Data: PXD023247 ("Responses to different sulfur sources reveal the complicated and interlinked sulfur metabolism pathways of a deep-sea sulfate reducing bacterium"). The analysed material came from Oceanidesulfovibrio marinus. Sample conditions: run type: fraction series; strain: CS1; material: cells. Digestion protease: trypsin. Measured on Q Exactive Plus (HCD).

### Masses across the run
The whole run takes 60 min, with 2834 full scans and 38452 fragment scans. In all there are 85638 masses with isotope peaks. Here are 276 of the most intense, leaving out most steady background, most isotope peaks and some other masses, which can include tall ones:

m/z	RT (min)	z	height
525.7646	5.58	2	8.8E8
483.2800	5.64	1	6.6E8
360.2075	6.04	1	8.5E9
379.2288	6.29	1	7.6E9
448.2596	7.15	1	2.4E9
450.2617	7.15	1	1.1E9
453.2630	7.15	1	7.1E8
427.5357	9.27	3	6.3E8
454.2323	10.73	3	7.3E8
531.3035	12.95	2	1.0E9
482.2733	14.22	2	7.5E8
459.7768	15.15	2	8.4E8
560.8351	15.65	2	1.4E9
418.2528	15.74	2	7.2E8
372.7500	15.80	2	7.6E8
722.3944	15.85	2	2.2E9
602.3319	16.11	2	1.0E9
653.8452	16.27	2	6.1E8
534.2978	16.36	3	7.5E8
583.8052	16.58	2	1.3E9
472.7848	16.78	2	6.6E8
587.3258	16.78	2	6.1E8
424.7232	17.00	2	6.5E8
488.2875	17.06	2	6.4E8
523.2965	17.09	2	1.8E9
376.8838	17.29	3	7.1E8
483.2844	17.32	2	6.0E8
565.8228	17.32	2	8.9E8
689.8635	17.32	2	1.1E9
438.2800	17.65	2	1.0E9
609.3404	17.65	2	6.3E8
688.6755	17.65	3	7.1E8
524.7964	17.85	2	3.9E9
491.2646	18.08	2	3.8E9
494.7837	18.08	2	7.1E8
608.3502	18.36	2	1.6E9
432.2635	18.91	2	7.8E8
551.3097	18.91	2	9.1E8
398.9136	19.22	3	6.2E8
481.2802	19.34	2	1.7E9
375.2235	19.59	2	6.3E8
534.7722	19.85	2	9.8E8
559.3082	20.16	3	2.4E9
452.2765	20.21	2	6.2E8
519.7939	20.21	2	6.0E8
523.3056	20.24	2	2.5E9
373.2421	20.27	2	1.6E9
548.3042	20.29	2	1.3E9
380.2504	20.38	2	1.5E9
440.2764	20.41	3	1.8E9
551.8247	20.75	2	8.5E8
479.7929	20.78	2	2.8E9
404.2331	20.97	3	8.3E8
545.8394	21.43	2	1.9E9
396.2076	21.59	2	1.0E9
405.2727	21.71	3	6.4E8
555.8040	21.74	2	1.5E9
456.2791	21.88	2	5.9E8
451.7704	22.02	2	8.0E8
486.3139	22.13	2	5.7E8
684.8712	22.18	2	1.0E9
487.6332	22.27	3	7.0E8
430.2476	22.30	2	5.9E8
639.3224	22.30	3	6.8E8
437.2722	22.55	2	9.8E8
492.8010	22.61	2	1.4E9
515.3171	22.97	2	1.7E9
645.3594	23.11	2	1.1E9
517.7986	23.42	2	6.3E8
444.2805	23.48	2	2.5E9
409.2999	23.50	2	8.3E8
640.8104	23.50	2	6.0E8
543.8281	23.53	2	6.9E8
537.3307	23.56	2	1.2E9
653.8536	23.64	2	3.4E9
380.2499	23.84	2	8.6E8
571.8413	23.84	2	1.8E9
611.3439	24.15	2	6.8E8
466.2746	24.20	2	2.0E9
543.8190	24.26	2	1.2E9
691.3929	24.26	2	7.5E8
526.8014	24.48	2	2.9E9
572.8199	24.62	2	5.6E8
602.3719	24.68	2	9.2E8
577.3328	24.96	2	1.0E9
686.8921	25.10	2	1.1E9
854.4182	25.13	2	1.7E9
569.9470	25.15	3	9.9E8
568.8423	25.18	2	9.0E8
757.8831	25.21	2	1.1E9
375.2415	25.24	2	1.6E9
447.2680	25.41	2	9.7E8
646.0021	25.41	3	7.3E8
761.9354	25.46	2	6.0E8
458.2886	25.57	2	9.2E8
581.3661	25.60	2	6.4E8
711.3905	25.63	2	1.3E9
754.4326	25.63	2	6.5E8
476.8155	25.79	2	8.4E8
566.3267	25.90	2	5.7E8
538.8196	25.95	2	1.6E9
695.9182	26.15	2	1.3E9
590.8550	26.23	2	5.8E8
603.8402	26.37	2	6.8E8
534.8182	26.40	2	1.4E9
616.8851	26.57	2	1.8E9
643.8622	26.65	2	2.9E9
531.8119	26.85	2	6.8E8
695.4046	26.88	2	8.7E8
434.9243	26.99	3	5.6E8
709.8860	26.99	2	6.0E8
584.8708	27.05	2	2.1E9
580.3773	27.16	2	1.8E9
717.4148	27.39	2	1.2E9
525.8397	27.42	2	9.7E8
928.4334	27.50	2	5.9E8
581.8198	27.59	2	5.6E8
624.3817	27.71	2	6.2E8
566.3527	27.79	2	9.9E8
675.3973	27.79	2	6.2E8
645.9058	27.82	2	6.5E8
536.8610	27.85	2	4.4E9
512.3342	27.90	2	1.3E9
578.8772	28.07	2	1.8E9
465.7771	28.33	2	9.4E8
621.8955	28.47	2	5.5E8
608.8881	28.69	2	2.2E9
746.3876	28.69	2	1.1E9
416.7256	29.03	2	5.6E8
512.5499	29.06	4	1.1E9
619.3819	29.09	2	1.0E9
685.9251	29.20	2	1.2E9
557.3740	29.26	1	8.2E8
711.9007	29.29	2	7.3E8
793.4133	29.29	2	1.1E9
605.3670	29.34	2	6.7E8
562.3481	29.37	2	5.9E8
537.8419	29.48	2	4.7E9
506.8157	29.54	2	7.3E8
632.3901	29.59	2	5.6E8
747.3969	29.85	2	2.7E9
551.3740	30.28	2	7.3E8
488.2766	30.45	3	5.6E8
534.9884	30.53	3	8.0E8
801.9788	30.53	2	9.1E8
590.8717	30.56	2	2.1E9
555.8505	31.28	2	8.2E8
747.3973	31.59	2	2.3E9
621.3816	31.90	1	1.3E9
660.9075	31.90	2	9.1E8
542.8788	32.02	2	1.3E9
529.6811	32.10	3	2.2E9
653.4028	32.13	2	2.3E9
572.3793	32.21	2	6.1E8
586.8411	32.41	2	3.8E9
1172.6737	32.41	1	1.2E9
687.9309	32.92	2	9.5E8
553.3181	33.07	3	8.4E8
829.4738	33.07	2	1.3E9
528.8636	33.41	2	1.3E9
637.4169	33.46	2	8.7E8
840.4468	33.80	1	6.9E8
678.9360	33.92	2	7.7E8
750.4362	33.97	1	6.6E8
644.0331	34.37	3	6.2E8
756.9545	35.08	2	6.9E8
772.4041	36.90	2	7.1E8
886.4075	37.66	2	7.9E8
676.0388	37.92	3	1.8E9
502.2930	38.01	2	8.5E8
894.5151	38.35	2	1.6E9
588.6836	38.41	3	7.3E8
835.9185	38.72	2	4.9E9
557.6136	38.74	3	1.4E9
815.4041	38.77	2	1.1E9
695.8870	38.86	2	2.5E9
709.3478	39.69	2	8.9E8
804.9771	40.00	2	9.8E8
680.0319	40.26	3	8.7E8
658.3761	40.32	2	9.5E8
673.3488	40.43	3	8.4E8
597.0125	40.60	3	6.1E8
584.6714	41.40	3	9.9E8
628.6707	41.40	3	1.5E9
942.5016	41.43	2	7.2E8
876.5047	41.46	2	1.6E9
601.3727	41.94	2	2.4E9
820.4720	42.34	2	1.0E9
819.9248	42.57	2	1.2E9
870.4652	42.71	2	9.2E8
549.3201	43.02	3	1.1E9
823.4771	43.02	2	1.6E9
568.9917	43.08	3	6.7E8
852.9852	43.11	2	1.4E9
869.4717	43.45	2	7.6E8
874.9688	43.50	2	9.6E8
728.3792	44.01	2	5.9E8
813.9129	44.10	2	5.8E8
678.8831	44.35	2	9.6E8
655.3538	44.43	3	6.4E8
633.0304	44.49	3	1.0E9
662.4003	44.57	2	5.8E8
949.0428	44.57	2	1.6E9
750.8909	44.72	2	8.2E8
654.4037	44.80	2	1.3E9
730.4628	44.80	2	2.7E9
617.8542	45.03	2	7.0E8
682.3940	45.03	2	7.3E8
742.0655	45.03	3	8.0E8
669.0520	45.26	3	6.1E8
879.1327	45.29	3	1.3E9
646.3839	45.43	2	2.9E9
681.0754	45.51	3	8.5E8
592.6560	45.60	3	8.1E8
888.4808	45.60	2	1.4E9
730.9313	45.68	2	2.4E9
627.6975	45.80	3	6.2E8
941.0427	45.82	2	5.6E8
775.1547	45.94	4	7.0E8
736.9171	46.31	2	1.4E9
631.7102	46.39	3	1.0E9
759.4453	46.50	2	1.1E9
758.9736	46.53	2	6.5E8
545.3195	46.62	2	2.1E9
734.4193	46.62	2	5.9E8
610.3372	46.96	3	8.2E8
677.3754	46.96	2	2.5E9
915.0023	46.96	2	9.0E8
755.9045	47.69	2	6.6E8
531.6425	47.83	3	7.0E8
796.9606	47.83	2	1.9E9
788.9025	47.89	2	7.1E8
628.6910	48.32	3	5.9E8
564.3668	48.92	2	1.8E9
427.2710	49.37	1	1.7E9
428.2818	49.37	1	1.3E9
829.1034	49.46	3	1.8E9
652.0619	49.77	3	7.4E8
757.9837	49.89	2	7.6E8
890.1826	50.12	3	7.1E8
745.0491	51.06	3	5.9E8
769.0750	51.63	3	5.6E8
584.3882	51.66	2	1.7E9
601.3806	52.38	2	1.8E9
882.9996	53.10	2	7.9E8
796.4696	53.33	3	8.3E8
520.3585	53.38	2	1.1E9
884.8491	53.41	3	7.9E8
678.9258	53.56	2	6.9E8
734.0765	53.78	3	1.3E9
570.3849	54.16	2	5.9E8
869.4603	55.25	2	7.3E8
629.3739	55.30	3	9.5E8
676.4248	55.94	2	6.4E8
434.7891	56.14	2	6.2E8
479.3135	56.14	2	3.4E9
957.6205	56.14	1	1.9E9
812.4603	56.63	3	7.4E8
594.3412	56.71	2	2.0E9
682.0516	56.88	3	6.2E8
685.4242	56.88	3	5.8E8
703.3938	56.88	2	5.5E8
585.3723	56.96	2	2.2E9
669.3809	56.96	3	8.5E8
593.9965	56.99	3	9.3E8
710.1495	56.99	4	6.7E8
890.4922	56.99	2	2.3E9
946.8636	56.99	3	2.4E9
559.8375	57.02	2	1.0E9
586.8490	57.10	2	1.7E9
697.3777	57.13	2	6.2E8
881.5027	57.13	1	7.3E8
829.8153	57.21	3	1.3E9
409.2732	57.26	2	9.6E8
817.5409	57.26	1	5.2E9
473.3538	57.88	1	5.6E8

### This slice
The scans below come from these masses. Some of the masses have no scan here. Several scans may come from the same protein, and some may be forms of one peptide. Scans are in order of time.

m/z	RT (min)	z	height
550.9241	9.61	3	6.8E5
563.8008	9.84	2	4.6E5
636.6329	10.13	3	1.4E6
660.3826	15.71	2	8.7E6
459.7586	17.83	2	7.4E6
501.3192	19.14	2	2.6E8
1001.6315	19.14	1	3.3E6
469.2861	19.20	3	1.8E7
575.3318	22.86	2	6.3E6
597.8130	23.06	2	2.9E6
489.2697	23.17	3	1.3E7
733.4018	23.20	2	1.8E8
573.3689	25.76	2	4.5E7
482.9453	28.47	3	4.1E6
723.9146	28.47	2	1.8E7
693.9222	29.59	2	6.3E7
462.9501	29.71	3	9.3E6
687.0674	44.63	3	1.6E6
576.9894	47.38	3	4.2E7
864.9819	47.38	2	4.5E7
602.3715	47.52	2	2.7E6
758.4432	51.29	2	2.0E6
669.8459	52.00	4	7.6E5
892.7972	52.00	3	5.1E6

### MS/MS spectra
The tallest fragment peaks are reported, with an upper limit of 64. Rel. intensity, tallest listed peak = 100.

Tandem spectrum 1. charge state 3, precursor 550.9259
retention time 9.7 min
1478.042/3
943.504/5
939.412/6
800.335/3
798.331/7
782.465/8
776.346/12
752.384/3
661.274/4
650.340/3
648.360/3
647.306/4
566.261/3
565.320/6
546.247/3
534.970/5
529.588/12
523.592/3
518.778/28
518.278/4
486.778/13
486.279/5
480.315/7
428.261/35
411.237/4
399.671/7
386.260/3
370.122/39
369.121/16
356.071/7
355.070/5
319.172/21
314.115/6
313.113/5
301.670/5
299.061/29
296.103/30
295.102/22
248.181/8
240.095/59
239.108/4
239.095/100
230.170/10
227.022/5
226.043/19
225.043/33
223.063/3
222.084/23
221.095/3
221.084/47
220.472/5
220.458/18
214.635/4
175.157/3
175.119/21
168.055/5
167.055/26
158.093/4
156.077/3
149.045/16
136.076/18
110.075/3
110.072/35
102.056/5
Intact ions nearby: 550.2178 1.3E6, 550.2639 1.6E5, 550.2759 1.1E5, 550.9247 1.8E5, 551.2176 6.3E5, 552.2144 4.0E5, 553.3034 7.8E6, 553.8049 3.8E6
Plausible peptides:
1. [TMT6plex]-EC[Carbamidomethyl]QEYM[Oxidation]HPGVR (98%)
Protein: Glycosyltransferase family 4 protein (E8L03_13050, A0ABX6NJA2)
Assignments:
m/z 102.056: immonium E
m/z 110.072: immonium H
m/z 136.076: immonium Y
m/z 158.093: y1-17
m/z 175.119: y1
m/z 214.635: y4^2
m/z 230.170: intact tag
m/z 411.237: y4-17
m/z 428.261: y4
m/z 529.588: p-64^3
m/z 565.320: y5
m/z 647.306: b3
m/z 648.360: y6-64
m/z 776.346: b4
m/z 939.412: b5

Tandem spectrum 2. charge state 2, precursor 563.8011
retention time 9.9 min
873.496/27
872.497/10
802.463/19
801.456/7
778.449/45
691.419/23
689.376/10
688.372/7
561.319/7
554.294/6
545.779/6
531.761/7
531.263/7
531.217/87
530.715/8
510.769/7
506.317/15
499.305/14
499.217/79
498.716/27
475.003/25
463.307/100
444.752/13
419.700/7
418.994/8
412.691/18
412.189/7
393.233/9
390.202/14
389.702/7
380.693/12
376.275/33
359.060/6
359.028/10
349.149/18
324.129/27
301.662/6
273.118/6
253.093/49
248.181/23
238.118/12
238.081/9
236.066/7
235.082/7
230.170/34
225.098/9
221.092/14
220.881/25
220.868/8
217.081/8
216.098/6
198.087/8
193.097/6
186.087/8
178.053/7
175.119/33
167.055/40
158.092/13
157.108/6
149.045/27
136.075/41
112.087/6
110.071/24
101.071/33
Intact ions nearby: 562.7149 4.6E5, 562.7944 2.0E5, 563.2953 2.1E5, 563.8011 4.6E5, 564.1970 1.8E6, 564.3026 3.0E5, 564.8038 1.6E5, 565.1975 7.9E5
Plausible peptides:
1. YGQSEVSK[TMT6plex] (98%)
Protein: Polysaccharide chain length determinant protein (DQK91_12440, A0A6P1ZFQ5)
Assignments:
m/z 101.071: immonium Q
m/z 136.075: immonium Y
m/z 193.097: a2
m/z 221.092: b2
m/z 230.170: intact tag
m/z 273.118: GQS internal
m/z 349.149: b3
m/z 376.275: y1
m/z 444.752: y6-18^2
m/z 463.307: y2
m/z 691.419: y4
m/z 778.449: y5

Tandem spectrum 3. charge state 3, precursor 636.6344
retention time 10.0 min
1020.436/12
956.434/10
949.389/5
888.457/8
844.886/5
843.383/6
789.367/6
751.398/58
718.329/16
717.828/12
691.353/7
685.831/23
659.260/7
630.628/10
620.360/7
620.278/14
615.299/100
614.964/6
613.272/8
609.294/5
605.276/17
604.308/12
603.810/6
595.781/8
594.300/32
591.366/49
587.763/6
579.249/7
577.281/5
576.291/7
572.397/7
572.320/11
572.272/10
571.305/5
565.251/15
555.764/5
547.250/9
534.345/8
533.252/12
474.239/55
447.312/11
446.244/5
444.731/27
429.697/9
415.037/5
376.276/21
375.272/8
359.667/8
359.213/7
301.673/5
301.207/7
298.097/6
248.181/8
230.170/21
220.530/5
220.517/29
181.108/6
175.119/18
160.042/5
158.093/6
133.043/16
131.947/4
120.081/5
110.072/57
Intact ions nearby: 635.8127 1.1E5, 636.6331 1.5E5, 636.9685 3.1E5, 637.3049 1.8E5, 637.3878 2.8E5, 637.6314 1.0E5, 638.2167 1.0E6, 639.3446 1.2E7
Plausible peptides:
1. [TMT6plex]-EDPM[Oxidation]AC[Carbamidomethyl]AHC[Carbamidomethyl]GSAK[TMT6plex] (99%)
Protein: Valine--tRNA ligase (valS, A0ABX6NJ08)
Assignments:
m/z 110.072: immonium H
m/z 133.043: immonium C(cam)
m/z 230.170: intact tag
m/z 298.097: HC[Carbamidomethyl] internal
m/z 359.213: b1
m/z 376.276: y1
m/z 444.731: y6^2
m/z 446.244: a2
m/z 447.312: y2
m/z 474.239: b2
m/z 534.345: y3
m/z 579.249: b8^2
m/z 591.366: y4
m/z 595.781: y9^2
m/z 615.299: p-64^3
m/z 630.628: p-18^3
m/z 659.260: b9^2
m/z 685.831: y11-64^2
m/z 717.828: y11^2
m/z 718.329: b4
m/z 751.398: y5
m/z 789.367: b5
m/z 888.457: y6
m/z 949.389: b6
m/z 956.434: b7-64
m/z 1020.436: b7

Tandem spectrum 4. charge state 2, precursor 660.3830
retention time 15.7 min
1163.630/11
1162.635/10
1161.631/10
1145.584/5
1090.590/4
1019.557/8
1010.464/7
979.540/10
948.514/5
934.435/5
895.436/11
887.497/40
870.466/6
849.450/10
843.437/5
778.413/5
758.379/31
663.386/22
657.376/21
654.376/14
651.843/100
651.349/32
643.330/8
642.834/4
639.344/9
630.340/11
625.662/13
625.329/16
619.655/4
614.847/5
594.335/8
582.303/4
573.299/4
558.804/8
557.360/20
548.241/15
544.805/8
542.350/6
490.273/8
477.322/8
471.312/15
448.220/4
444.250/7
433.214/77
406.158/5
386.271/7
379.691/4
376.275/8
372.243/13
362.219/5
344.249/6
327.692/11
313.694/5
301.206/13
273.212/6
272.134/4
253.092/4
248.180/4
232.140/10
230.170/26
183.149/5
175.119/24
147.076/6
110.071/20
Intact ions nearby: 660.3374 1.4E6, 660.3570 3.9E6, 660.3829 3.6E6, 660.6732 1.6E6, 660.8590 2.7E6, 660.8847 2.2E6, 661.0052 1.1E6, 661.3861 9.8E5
Plausible peptides:
1. [TMT6plex]-AAVADGETK[TMT6plex] (99%)
Protein: Valine--tRNA ligase (valS, A0ABX6NJ08)
Assignments:
m/z 230.170: intact tag
m/z 273.212: a1
m/z 301.206: b1
m/z 344.249: a2
m/z 372.243: b2
m/z 376.275: y1
m/z 471.312: b3
m/z 477.322: y2
m/z 542.350: b4
m/z 657.376: b5
m/z 663.386: y4
m/z 778.413: y5
m/z 843.437: b7
m/z 849.450: y6
m/z 948.514: y7
m/z 1019.557: y8

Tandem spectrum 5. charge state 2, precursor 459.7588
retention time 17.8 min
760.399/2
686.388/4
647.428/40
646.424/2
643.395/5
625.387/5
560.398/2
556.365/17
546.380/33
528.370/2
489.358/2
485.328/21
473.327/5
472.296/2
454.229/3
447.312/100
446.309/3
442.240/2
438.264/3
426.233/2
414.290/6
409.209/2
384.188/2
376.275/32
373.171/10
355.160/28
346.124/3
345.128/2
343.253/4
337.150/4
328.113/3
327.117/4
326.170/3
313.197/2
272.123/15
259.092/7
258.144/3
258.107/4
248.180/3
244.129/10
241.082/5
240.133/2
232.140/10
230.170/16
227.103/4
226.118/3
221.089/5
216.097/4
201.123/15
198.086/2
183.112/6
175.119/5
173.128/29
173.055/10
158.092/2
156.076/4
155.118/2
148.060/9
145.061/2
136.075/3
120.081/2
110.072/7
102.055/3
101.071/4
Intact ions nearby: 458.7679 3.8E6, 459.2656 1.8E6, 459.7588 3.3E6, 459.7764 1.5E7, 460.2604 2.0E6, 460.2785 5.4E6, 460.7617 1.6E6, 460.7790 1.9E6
Plausible peptides:
1. [TMT6plex]-LAAASQE (55%)
2. [TMT6plex]-IAAASQE (35%)
Protein: Valine--tRNA ligase (valS, A0ABX6NJ08)
Assignments, taking the likeliest candidate:
m/z 101.071: immonium Q
m/z 102.055: immonium E
m/z 148.060: y1
m/z 230.170: intact tag
m/z 258.107: y2-18
m/z 259.092: y2-17
m/z 343.253: b1
m/z 346.124: y3-17
m/z 414.290: b2
m/z 485.328: b3
m/z 528.370: a4
m/z 556.365: b4
m/z 625.387: b5-18
m/z 643.395: b5

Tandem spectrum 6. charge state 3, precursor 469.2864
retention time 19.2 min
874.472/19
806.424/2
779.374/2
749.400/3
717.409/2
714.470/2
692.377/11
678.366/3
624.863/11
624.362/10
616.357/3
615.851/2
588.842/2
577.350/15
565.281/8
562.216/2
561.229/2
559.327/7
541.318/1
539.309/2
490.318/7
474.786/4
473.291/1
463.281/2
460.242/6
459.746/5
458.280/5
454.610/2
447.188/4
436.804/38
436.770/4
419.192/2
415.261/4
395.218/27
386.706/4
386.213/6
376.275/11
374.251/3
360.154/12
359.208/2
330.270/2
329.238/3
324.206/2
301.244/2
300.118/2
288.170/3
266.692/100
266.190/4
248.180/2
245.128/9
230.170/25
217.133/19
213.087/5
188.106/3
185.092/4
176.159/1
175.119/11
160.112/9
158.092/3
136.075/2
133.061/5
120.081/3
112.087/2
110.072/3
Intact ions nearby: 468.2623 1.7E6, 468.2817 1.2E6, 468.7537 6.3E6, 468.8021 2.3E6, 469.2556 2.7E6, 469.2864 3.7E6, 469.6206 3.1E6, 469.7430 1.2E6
Plausible peptides:
1. [TMT6plex]-VETLSDK[TMT6plex]R (99%)
Protein: Valine--tRNA ligase (valS, A0ABX6NJ08)
Assignments:
m/z 112.087: immonium R-17
m/z 158.092: y1-17
m/z 175.119: y1
m/z 230.170: intact tag
m/z 266.692: y2^2
m/z 301.244: a1
m/z 324.206: y3^2
m/z 329.238: b1
m/z 359.208: y4-17^2
m/z 415.261: y5-18^2
m/z 458.280: b2
m/z 463.281: p-18^3
m/z 474.786: y6^2
m/z 539.309: y7^2
m/z 541.318: b3-18
m/z 559.327: b3
m/z 717.409: y4-17
m/z 874.472: b6

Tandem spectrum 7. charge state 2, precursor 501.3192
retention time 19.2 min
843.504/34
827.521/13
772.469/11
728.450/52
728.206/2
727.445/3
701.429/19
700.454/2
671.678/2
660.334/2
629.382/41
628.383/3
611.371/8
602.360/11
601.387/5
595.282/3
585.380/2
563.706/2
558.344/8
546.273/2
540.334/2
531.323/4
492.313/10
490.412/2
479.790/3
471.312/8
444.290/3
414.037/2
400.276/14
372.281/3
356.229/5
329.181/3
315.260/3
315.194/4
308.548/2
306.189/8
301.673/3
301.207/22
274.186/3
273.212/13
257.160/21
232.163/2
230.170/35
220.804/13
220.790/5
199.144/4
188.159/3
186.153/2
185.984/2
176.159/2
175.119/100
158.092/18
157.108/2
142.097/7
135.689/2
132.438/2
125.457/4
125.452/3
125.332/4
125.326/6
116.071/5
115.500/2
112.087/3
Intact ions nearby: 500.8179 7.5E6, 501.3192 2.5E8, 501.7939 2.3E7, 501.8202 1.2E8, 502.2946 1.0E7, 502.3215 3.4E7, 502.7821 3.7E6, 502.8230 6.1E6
Plausible peptides:
1. [TMT6plex]-AVASAVVR (99%)
Protein: Valine--tRNA ligase (valS, A0ABX6NJ08)
Assignments:
m/z 112.087: immonium R-17
m/z 157.108: y1-18
m/z 158.092: y1-17
m/z 175.119: y1
m/z 199.144: VV internal
m/z 230.170: intact tag
m/z 257.160: y2-17
m/z 273.212: a1
m/z 274.186: y2
m/z 301.207: b1
m/z 329.181: VASA internal
m/z 356.229: y3-17
m/z 372.281: a2
m/z 400.276: b2
m/z 444.290: y4
m/z 471.312: b3
m/z 492.313: p-18^2
m/z 531.323: y5
m/z 540.334: b4-18
m/z 558.344: b4
m/z 601.387: a5
m/z 602.360: y6
m/z 611.371: b5-18
m/z 629.382: b5
m/z 700.454: a6
m/z 701.429: y7
m/z 728.450: b6
m/z 827.521: b7

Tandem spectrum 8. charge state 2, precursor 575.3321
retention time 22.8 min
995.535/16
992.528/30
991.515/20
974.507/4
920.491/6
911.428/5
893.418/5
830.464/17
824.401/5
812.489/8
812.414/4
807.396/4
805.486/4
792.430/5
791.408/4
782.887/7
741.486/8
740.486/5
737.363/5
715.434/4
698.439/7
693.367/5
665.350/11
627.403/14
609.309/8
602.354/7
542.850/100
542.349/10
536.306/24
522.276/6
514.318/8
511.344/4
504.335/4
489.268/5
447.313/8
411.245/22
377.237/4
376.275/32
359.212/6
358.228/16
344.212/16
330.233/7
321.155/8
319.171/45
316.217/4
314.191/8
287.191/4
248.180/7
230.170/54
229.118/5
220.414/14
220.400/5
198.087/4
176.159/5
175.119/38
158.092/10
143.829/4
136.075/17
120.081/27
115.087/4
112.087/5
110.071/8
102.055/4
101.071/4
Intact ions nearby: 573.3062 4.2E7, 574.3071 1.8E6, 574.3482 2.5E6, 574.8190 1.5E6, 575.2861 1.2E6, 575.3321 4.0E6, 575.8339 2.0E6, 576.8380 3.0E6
Plausible peptides:
1. [TMT6plex]-GAVGLANYR (99%)
Protein: Uncharacterized protein (E8L03_16345, A0ABX6NL89)
Assignments:
m/z 112.087: immonium R-17
m/z 136.075: immonium Y
m/z 158.092: y1-17
m/z 175.119: y1
m/z 230.170: intact tag
m/z 287.191: b1
m/z 321.155: y2-17
m/z 330.233: a2
m/z 358.228: b2
m/z 514.318: b4
m/z 627.403: b5
m/z 693.367: y6
m/z 698.439: b6
m/z 792.430: y7
m/z 812.489: b7
Probable second peptide in the scan: [TMT6plex]-QMIIDSGR/2 at m/z 574.82, with y3 319.171, b2 489.268, b3 602.354, b4 715.434, y7 791.408, b5 830.464

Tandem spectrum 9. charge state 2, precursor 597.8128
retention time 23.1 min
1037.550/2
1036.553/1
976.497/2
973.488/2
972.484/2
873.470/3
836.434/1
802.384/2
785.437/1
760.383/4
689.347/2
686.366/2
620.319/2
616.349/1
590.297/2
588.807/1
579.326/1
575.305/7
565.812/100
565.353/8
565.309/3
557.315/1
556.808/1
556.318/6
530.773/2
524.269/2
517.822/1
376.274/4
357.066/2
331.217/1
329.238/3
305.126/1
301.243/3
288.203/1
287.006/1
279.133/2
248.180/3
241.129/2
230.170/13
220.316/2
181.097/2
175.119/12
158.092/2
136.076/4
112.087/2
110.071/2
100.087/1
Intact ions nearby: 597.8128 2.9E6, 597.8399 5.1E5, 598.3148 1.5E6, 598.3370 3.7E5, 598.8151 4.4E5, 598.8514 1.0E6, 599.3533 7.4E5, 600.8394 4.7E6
Plausible peptides:
1. [TMT6plex]-VMDNALM[Oxidation]R (99%)
Protein: Endonuclease MutS2 (mutS2, A0A6P1ZJC9)
Assignments:
m/z 112.087: immonium R-17
m/z 158.092: y1-17
m/z 175.119: y1
m/z 230.170: intact tag
m/z 301.243: a1
m/z 305.126: y2-17
m/z 329.238: b1
m/z 556.318: y5-64
m/z 565.812: p-64^2
m/z 575.305: b3
m/z 588.807: p-18^2
m/z 620.319: y5
m/z 689.347: b4
m/z 760.383: b5
m/z 802.384: y7-64
m/z 873.470: b6

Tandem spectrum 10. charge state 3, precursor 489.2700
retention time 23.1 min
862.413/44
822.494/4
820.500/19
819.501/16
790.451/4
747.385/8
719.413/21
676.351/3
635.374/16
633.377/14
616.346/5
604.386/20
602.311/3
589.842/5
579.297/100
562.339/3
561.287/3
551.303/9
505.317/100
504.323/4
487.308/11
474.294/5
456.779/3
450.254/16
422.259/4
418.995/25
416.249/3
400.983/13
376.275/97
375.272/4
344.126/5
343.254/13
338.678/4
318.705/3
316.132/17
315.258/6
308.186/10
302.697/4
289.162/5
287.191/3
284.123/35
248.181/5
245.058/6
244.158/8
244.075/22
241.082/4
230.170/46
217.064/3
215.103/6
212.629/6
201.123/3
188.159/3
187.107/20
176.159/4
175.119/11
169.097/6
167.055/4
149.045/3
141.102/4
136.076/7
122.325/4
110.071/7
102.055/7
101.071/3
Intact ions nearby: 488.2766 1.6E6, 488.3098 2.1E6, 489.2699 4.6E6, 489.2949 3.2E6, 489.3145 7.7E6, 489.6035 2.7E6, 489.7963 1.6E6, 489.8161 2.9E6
Plausible peptides:
1. [TMT6plex]-GYEPADVEK[TMT6plex] (99%)
Protein: Valine--tRNA ligase (valS, A0ABX6NJ08)
Assignments:
m/z 102.055: immonium E
m/z 136.076: immonium Y
m/z 141.102: PA-28 internal
m/z 169.097: PA internal
m/z 187.107: DV-28 internal
m/z 215.103: DV internal
m/z 230.170: intact tag
m/z 244.158: y2-18^2
m/z 284.123: PAD internal
m/z 287.191: b1
m/z 302.697: y3^2
m/z 376.275: y1
m/z 422.259: a2
m/z 450.254: b2
m/z 487.308: y2-18
m/z 505.317: y2
m/z 551.303: a3
m/z 561.287: b3-18
m/z 579.297: b3
m/z 604.386: y3
m/z 676.351: b4
m/z 719.413: y4
m/z 747.385: b5
m/z 790.451: y5
m/z 862.413: b6

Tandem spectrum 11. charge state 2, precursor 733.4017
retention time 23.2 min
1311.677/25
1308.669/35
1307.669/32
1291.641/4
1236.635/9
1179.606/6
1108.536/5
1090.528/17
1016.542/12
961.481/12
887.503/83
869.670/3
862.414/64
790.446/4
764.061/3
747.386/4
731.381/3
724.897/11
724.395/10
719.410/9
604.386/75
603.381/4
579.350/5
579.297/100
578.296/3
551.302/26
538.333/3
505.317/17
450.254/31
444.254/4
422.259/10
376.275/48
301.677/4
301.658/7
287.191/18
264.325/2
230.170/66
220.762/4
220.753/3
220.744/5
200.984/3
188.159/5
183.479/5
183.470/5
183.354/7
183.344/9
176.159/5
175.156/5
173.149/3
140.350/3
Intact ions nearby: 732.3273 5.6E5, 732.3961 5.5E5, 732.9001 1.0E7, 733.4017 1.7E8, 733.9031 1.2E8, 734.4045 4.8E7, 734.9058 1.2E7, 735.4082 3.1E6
The same neutral mass as scan 10, in a different charge state and at about the same time. The peaks in common include scan 10's b3, b5, b6, y1, y2, y3, y4 and y5.
Plausible peptides:
1. [TMT6plex]-GYEPADVEK[TMT6plex] (99%)
Protein: Valine--tRNA ligase (valS, A0ABX6NJ08)
Assignments:
m/z 230.170: intact tag
m/z 287.191: b1
m/z 376.275: y1
m/z 422.259: a2
m/z 444.254: y6^2
m/z 450.254: b2
m/z 505.317: y2
m/z 551.302: a3
m/z 579.297: b3
m/z 604.386: y3
m/z 719.410: y4
m/z 724.395: p-18^2
m/z 724.897: p-18^2 M+1
m/z 747.386: b5
m/z 790.446: y5
m/z 862.414: b6
m/z 887.503: y6
m/z 961.481: b7
m/z 1016.542: y7
m/z 1090.528: b8
m/z 1179.606: y8

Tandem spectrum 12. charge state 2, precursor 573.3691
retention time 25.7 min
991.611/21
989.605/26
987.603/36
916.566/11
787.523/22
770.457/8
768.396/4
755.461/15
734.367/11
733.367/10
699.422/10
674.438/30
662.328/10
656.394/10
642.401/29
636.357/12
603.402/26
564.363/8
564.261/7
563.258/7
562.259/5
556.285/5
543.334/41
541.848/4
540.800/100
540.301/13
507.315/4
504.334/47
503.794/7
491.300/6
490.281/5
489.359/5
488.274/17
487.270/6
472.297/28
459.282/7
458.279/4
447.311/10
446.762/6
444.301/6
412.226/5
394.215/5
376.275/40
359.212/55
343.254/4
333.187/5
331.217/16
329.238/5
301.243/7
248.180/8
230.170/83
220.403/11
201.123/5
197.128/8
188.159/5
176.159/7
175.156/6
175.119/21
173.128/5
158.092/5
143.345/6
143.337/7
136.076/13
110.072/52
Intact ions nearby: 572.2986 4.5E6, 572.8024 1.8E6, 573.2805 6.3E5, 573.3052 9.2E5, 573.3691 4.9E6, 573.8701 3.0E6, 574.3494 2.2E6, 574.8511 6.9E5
Plausible peptides:
1. [TMT6plex]-ELAVGAK[TMT6plex] (99%)
Protein: Valine--tRNA ligase (valS, A0ABX6NJ08)
Assignments:
m/z 230.170: intact tag
m/z 331.217: a1
m/z 359.212: b1
m/z 376.275: y1
m/z 444.301: a2
m/z 447.311: y2
m/z 472.297: b2
m/z 504.334: y3
m/z 543.334: b3
m/z 564.363: p-18^2
m/z 603.402: y4
m/z 642.401: b4
m/z 674.438: y5
m/z 699.422: b5
m/z 770.457: b6
m/z 787.523: y6

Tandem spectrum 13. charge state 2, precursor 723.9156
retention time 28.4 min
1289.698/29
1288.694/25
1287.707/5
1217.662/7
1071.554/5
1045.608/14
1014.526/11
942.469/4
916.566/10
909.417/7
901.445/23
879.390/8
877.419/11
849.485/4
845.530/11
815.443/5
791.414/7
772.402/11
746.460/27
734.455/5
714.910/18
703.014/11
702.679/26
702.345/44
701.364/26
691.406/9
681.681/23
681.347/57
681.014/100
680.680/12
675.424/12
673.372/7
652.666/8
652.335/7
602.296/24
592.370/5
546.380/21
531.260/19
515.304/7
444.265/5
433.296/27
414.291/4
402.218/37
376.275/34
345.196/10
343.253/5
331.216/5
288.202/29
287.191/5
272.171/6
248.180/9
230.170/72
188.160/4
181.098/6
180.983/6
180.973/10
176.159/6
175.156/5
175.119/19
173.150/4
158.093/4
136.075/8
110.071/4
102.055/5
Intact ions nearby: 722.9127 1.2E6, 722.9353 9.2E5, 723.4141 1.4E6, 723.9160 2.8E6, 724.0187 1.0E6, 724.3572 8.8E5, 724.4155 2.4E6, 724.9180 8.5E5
Plausible peptides:
1. [TMT6plex]-GDEAVAELGK[TMT6plex] (99%)
Protein: Endonuclease MutS2 (mutS2, A0A6P1ZJC9)
Assignments:
m/z 102.055: immonium E
m/z 230.170: intact tag
m/z 287.191: b1
m/z 376.275: y1
m/z 402.218: b2
m/z 433.296: y2
m/z 531.260: b3
m/z 546.380: y3
m/z 602.296: b4
m/z 673.372: a5
m/z 675.424: y4
m/z 701.364: b5
m/z 714.910: p-18^2
m/z 746.460: y5
m/z 772.402: b6
m/z 845.530: y6
m/z 901.445: b7
m/z 916.566: y7
m/z 1014.526: b8
m/z 1045.608: y8
m/z 1071.554: b9

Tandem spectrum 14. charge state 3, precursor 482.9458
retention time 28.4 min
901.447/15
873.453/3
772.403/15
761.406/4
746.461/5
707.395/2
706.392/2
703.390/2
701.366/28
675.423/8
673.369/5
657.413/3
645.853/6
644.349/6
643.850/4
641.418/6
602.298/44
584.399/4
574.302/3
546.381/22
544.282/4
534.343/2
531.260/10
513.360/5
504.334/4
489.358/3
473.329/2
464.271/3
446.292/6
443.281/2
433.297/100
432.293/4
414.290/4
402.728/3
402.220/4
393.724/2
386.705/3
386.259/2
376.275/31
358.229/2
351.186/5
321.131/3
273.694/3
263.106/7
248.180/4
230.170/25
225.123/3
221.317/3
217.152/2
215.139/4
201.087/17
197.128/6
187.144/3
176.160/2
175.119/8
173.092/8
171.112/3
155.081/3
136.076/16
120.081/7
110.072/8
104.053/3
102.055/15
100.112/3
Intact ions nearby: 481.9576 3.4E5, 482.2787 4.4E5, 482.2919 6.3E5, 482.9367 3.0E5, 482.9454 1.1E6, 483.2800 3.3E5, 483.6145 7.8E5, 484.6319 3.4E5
The same neutral mass as scan 13, in a different charge state and at about the same time. Shared peaks include scan 13's b5, b6, b7, y1, y2, y3, y4 and y5.
Plausible peptides:
1. [TMT6plex]-GDEAVAELGK[TMT6plex] (99%)
Protein: Endonuclease MutS2 (mutS2, A0A6P1ZJC9)
Assignments:
m/z 102.055: immonium E
m/z 171.112: AV internal
m/z 173.092: EA-28 internal
m/z 201.087: EA internal
m/z 217.152: y2^2
m/z 230.170: intact tag
m/z 273.694: y3^2
m/z 376.275: y1
m/z 402.220: b2
m/z 433.297: y2
m/z 531.260: b3
m/z 546.381: y3
m/z 574.302: a4
m/z 602.298: b4
m/z 657.413: y4-18
m/z 673.369: a5
m/z 675.423: y4
m/z 701.366: b5
m/z 746.461: y5
m/z 772.403: b6
m/z 873.453: a7
m/z 901.447: b7

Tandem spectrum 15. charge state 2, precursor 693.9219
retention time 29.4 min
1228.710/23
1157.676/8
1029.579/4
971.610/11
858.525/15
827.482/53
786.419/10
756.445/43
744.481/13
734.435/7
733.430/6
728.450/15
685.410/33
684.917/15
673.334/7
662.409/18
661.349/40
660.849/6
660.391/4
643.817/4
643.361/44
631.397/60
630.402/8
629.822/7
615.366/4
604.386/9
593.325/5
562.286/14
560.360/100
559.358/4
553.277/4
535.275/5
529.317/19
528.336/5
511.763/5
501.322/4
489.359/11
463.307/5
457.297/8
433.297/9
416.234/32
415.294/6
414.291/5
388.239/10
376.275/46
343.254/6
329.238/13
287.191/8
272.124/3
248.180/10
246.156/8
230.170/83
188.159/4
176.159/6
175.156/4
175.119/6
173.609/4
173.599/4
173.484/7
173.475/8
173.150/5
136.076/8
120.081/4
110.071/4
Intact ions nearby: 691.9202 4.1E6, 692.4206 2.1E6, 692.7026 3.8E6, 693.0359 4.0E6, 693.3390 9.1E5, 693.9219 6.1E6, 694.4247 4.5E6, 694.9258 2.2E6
Plausible peptides:
1. [TMT6plex]-GELNIAPSK[TMT6plex] (99%)
Protein: Valine--tRNA ligase (valS, A0ABX6NJ08)
Assignments:
m/z 230.170: intact tag
m/z 287.191: b1
m/z 376.275: y1
m/z 388.239: a2
m/z 416.234: b2
m/z 463.307: y2
m/z 501.322: a3
m/z 529.317: b3
m/z 560.360: y3
m/z 615.366: a4
m/z 631.397: y4
m/z 643.361: b4
m/z 684.917: p-18^2
m/z 685.410: p-17^2
m/z 728.450: a5
m/z 744.481: y5
m/z 756.445: b5
m/z 827.482: b6
m/z 858.525: y6
m/z 971.610: y7

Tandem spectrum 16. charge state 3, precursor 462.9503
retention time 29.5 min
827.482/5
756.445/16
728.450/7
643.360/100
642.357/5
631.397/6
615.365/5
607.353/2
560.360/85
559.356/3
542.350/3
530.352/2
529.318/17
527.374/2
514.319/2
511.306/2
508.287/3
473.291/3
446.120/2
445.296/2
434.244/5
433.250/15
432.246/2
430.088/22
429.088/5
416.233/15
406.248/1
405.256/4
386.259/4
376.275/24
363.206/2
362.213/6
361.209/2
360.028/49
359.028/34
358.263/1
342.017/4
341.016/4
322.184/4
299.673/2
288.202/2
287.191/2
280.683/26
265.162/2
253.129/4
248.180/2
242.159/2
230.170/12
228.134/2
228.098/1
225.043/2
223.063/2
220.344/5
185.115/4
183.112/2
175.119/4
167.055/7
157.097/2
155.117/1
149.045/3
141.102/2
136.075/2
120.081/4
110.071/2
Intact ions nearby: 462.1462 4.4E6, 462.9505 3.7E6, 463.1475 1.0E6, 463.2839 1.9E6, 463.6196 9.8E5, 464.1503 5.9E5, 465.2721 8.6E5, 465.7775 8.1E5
Same neutral mass as scan 15, at another charge and at about the same time. Shared peaks include scan 15's b2, b3, b4, b5, b6, y1, y3 and y4.
Plausible peptides:
1. [TMT6plex]-GELNIAPSK[TMT6plex] (99%)
Protein: Valine--tRNA ligase (valS, A0ABX6NJ08)
Assignments:
m/z 228.134: LN internal
m/z 230.170: intact tag
m/z 280.683: y3^2
m/z 287.191: b1
m/z 358.263: y1-18
m/z 376.275: y1
m/z 416.233: b2
m/z 445.296: y2-18
m/z 511.306: b3-18
m/z 529.318: b3
m/z 542.350: y3-18
m/z 560.360: y3
m/z 615.365: a4
m/z 631.397: y4
m/z 643.360: b4
m/z 728.450: a5
m/z 756.445: b5
m/z 827.482: b6

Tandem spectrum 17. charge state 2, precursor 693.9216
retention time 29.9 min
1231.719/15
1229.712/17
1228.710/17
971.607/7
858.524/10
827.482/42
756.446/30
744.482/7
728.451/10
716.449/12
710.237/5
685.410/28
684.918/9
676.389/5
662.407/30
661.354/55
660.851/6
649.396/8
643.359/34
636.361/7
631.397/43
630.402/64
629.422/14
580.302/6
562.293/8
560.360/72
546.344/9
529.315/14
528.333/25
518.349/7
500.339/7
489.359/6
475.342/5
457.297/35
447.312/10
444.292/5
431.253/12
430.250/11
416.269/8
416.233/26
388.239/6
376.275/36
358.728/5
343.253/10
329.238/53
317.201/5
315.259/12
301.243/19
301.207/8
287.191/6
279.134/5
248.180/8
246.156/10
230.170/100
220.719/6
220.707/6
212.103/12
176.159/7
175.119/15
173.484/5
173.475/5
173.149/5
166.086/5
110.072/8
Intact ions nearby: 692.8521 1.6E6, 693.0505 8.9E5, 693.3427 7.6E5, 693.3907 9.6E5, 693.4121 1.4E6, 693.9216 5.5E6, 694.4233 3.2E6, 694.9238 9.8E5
Same neutral mass as scan 16, at another charge and at about the same time. Recurring here: that scan's b2, b3, b4, b5, b6, y1, y3 and y4.
Plausible peptides:
1. [TMT6plex]-GELNIAPSK[TMT6plex] (99%)
Protein: Valine--tRNA ligase (valS, A0ABX6NJ08)
Assignments:
m/z 230.170: intact tag
m/z 287.191: b1
m/z 376.275: y1
m/z 388.239: a2
m/z 416.233: b2
m/z 529.315: b3
m/z 560.360: y3
m/z 631.397: y4
m/z 643.359: b4
m/z 684.918: p-18^2
m/z 685.410: p-17^2
m/z 728.451: a5
m/z 744.482: y5
m/z 756.446: b5
m/z 827.482: b6
m/z 858.524: y6
m/z 971.607: y7

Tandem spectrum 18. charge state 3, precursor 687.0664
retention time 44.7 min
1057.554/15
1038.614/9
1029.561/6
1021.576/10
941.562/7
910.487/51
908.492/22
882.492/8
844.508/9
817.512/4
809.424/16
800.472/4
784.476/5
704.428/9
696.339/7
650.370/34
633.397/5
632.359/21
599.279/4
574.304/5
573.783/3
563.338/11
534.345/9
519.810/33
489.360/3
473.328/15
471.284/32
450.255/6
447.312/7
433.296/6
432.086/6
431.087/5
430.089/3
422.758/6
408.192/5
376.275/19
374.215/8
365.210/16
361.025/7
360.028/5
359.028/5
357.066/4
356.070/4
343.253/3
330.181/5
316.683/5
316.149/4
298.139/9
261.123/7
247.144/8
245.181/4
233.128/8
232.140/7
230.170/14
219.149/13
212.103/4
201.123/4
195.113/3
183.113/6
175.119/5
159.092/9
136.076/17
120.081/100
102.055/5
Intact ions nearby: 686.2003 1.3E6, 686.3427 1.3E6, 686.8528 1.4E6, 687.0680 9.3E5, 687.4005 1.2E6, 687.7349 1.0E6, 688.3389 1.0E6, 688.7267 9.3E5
Plausible peptides:
1. [TMT6plex]-ESYSIVIPPPNVTGK[TMT6plex] (99%)
Protein: Valine--tRNA ligase (valS, A0ABX6NJ08)
Assignments:
m/z 102.055: immonium E
m/z 136.076: immonium Y
m/z 230.170: intact tag
m/z 376.275: y1
m/z 422.758: y6^2
m/z 433.296: y2
m/z 471.284: y7^2
m/z 519.810: y8^2
m/z 534.345: y3
m/z 696.339: b4
m/z 809.424: b5
m/z 844.508: y6
m/z 908.492: b6
m/z 941.562: y7
m/z 1021.576: b7
m/z 1038.614: y8

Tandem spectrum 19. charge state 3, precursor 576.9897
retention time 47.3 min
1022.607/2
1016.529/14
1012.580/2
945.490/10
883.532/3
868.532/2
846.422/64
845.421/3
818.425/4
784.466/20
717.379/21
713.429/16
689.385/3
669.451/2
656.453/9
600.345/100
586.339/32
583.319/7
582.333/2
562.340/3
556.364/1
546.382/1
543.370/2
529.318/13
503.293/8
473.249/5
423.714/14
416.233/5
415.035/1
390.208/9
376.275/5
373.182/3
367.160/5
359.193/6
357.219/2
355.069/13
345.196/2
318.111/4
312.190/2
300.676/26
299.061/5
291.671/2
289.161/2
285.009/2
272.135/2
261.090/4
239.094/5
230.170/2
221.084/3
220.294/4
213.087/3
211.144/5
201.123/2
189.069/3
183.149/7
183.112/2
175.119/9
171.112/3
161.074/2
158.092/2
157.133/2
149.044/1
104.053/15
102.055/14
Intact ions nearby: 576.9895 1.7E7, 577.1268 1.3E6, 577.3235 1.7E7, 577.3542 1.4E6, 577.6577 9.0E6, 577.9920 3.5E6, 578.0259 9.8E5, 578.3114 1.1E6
Plausible peptides:
1. [TMT6plex]-DAIGMEVALPLTNR (99%)
Protein: Valine--tRNA ligase (valS, A0ABX6NJ08)
Assignments:
m/z 102.055: immonium E
m/z 104.053: immonium M
m/z 158.092: y1-17
m/z 161.074: GM-28 internal
m/z 171.112: IG internal
m/z 175.119: y1
m/z 183.149: LP-28 internal
m/z 189.069: GM internal
m/z 211.144: LP internal
m/z 230.170: intact tag
m/z 261.090: ME internal
m/z 272.135: y2-17
m/z 289.161: y2
m/z 291.671: y5-18^2
m/z 300.676: y5^2
m/z 312.190: PLT internal
m/z 318.111: GME internal
m/z 345.196: b1
m/z 357.219: y6^2
m/z 373.182: y3-17
m/z 390.208: y3
m/z 416.233: b2
m/z 503.293: y4
m/z 529.318: b3
m/z 582.333: y5-18
m/z 583.319: y5-17
m/z 586.339: b4
m/z 600.345: y5
m/z 689.385: a5
m/z 713.429: y6
m/z 717.379: b5
m/z 784.466: y7
m/z 818.425: a6
m/z 846.422: b6
m/z 883.532: y8
m/z 945.490: b7
m/z 1012.580: y9
m/z 1016.529: b8

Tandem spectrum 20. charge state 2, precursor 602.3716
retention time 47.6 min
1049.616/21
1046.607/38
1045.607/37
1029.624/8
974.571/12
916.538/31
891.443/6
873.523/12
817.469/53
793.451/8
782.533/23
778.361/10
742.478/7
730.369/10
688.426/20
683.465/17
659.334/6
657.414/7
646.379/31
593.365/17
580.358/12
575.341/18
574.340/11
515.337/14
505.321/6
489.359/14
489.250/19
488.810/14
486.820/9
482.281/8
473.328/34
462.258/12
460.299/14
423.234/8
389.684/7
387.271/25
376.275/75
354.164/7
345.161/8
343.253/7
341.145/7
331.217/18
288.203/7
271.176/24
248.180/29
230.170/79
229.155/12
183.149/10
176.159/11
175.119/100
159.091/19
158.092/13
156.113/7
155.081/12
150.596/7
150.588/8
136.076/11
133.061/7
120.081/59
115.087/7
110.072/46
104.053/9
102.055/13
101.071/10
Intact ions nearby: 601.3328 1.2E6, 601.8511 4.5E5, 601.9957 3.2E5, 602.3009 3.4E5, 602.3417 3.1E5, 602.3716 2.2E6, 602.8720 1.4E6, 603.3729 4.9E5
Plausible peptides:
1. [TMT6plex]-TMLLEVIR (99%)
Protein: Polysaccharide chain length determinant protein (DQK91_12440, A0A6P1ZFQ5)
Assignments:
m/z 102.055: immonium E
m/z 104.053: immonium M
m/z 158.092: y1-17
m/z 175.119: y1
m/z 230.170: intact tag
m/z 271.176: y2-17
m/z 288.203: y2
m/z 331.217: b1
m/z 387.271: y3
m/z 462.258: b2
m/z 575.341: b3
m/z 593.365: p-18^2
m/z 688.426: b4
m/z 742.478: y6
m/z 817.469: b5
m/z 873.523: y7
m/z 916.538: b6
m/z 1029.624: b7

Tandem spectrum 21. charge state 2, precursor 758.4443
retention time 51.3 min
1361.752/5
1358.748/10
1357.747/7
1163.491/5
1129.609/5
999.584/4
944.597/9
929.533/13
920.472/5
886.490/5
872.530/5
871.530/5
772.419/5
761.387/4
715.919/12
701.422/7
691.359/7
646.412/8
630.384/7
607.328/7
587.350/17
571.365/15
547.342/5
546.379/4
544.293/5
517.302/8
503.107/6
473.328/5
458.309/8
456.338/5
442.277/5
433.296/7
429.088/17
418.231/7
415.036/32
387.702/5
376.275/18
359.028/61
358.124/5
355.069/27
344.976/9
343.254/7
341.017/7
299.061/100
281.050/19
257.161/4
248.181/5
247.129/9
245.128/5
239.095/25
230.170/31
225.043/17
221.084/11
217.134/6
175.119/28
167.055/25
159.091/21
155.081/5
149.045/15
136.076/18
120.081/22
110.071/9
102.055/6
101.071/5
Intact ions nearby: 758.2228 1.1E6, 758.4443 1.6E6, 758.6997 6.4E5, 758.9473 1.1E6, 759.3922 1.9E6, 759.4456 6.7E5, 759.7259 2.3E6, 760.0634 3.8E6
Plausible peptides:
1. [TMT6plex]-GMVLALDEAIVR (90%)
Protein: Polysaccharide chain length determinant protein (DQK91_12440, A0A6P1ZFQ5)
Assignments:
m/z 102.055: immonium E
m/z 175.119: y1
m/z 230.170: intact tag
m/z 257.161: y2-17
m/z 418.231: b2
m/z 458.309: y4
m/z 517.302: b3
m/z 587.350: y5
m/z 630.384: b4
m/z 701.422: b5
m/z 929.533: b7
m/z 999.584: y9
m/z 1129.609: b9

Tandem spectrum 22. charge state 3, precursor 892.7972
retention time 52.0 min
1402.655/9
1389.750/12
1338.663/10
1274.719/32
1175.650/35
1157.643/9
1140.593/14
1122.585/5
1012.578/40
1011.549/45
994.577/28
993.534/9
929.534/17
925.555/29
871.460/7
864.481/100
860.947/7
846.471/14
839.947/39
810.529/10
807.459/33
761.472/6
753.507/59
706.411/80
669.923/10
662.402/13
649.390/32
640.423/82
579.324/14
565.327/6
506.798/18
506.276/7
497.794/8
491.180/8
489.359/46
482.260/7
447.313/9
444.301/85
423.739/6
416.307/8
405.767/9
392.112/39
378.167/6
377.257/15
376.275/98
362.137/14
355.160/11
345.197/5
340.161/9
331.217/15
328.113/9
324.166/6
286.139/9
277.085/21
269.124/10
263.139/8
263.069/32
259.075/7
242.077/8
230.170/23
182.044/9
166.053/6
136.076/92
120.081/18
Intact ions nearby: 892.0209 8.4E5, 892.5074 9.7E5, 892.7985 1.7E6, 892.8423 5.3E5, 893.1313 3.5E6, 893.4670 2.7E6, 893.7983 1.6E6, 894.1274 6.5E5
Plausible peptides:
1. [TMT6plex]-TIPVIGDSYVDM[Oxidation]EFGTGC[Carbamidomethyl]LK[TMT6plex] (99%)
Protein: Valine--tRNA ligase (valS, A0ABX6NJ08)
Assignments:
m/z 120.081: immonium F
m/z 136.076: immonium Y
m/z 230.170: intact tag
m/z 259.075: M[Oxidation]E-18 internal
m/z 263.069: DM[Oxidation] internal
m/z 263.139: YV internal
m/z 277.085: M[Oxidation]E internal
m/z 286.139: IGD internal
m/z 331.217: b1
m/z 345.197: y4-17^2
m/z 362.137: VDM[Oxidation] internal
m/z 376.275: y1
m/z 378.167: YVD internal
m/z 392.112: DM[Oxidation]E internal
m/z 416.307: a2
m/z 423.739: y6-18^2
m/z 444.301: b2
m/z 482.260: PVIGD internal
m/z 489.359: y2
m/z 491.180: VDM[Oxidation]E internal
m/z 506.276: y7^2
m/z 640.423: b4
m/z 649.390: y3
m/z 706.411: y4
m/z 753.507: b5
m/z 807.459: y5
m/z 810.529: b6
m/z 846.471: y6-18
m/z 864.481: y6
m/z 871.460: p-64^3
m/z 925.555: b7
m/z 993.534: y7-18
m/z 994.577: b8-18
m/z 1011.549: y7
m/z 1012.578: b8
m/z 1122.585: y8-18
m/z 1140.593: y8
m/z 1157.643: b9-18
m/z 1175.650: b9
m/z 1274.719: b10
m/z 1338.663: y10-64
m/z 1389.750: b11
m/z 1402.655: y10

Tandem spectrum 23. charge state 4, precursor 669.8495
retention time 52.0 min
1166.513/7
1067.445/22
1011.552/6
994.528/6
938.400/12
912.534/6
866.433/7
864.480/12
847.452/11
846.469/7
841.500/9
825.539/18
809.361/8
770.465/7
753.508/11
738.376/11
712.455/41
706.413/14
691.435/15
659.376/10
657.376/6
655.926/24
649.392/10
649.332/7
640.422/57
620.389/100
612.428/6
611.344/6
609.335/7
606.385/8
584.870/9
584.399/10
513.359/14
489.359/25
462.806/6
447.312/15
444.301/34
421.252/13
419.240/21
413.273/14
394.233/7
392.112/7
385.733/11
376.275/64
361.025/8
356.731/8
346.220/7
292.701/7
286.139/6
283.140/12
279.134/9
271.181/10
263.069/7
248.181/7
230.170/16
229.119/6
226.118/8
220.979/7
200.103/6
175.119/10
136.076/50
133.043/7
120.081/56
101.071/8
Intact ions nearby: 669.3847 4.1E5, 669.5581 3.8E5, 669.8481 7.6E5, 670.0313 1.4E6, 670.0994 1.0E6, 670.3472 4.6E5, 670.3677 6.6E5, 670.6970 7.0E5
The same neutral mass as scan 22, in a different charge state and at about the same time. The peaks in common include that scan's b4, b5, y1, y2, y3, y4, y6 and y7.
Plausible peptides:
1. [TMT6plex]-TIPVIGDSYVDM[Oxidation]EFGTGC[Carbamidomethyl]LK[TMT6plex] (90%)
Protein: Valine--tRNA ligase (valS, A0ABX6NJ08)
Assignments:
m/z 120.081: immonium F
m/z 133.043: immonium C(cam)
m/z 136.076: immonium Y
m/z 230.170: intact tag
m/z 286.139: IGD internal
m/z 376.275: y1
m/z 392.112: DM[Oxidation]E internal
m/z 444.301: b2
m/z 489.359: y2
m/z 513.359: a3
m/z 612.428: a4
m/z 640.422: b4
m/z 649.392: y3
m/z 706.413: y4
m/z 753.508: b5
m/z 846.469: y6-18
m/z 847.452: y6-17
m/z 864.480: y6
m/z 994.528: y7-17
m/z 1011.552: y7

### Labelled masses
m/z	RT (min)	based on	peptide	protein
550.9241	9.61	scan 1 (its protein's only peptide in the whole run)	[TMT6plex]-EC[Carbamidomethyl]QEYM[Oxidation]HPGVR	Glycosyltransferase family 4 protein (A0ABX6NJA2) (rests on one peptide)
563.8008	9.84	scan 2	YGQSEVSK[TMT6plex]	Polysaccharide chain length determinant protein (A0A6P1ZFQ5)
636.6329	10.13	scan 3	[TMT6plex]-EDPM[Oxidation]AC[Carbamidomethyl]AHC[Carbamidomethyl]GSAK[TMT6plex]	valS
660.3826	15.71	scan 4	[TMT6plex]-AAVADGETK[TMT6plex]	valS
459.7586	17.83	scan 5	[TMT6plex]-LAAASQE (I or L uncertain)	valS
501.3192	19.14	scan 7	[TMT6plex]-AVASAVVR	valS
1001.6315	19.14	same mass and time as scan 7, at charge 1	[TMT6plex]-AVASAVVR	valS
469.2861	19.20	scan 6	[TMT6plex]-VETLSDK[TMT6plex]R	valS
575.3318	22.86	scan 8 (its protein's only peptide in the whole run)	[TMT6plex]-GAVGLANYR	Uncharacterized protein (A0ABX6NL89) (rests on one peptide)
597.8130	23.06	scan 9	[TMT6plex]-VMDNALM[Oxidation]R	mutS2
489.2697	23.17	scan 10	[TMT6plex]-GYEPADVEK[TMT6plex]	valS
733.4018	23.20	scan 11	[TMT6plex]-GYEPADVEK[TMT6plex]	valS
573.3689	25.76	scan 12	[TMT6plex]-ELAVGAK[TMT6plex]	valS
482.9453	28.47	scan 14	[TMT6plex]-GDEAVAELGK[TMT6plex]	mutS2
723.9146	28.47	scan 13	[TMT6plex]-GDEAVAELGK[TMT6plex]	mutS2
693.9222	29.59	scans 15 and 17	[TMT6plex]-GELNIAPSK[TMT6plex]	valS
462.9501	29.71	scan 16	[TMT6plex]-GELNIAPSK[TMT6plex]	valS
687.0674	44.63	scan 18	[TMT6plex]-ESYSIVIPPPNVTGK[TMT6plex]	valS
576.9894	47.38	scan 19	[TMT6plex]-DAIGMEVALPLTNR	valS
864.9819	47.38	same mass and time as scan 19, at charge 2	[TMT6plex]-DAIGMEVALPLTNR	valS
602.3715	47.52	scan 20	[TMT6plex]-TMLLEVIR	Polysaccharide chain length determinant protein (A0A6P1ZFQ5)
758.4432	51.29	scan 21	[TMT6plex]-GMVLALDEAIVR	Polysaccharide chain length determinant protein (A0A6P1ZFQ5)
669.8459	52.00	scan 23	[TMT6plex]-TIPVIGDSYVDM[Oxidation]EFGTGC[Carbamidomethyl]LK[TMT6plex]	valS
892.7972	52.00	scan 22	[TMT6plex]-TIPVIGDSYVDM[Oxidation]EFGTGC[Carbamidomethyl]LK[TMT6plex]	valS

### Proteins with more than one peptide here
- Scans 2, 20 and 21: 3 peptides of Polysaccharide chain length determinant protein (DQK91_12440, A0A6P1ZFQ5). These scans cover residues 100-107, 211-222 and 374-381 of its 517 residues.
- Scans 3, 4, 5, 6, 7, 10, 11, 12, 15, 16, 17, 18, 19, 22 and 23: 11 peptides of Valine--tRNA ligase (valS, A0ABX6NJ08). These scans cover residues 9-17, 38-52, 248-281, 382-390, 438-450, 754-762, 806-813, 844-850, 873-880 and 890-896 of its 896 residues.
- Scans 9, 13 and 14: 2 peptides of Endonuclease MutS2 (mutS2, A0A6P1ZJC9). These scans cover residues 722-739 of its 790 residues.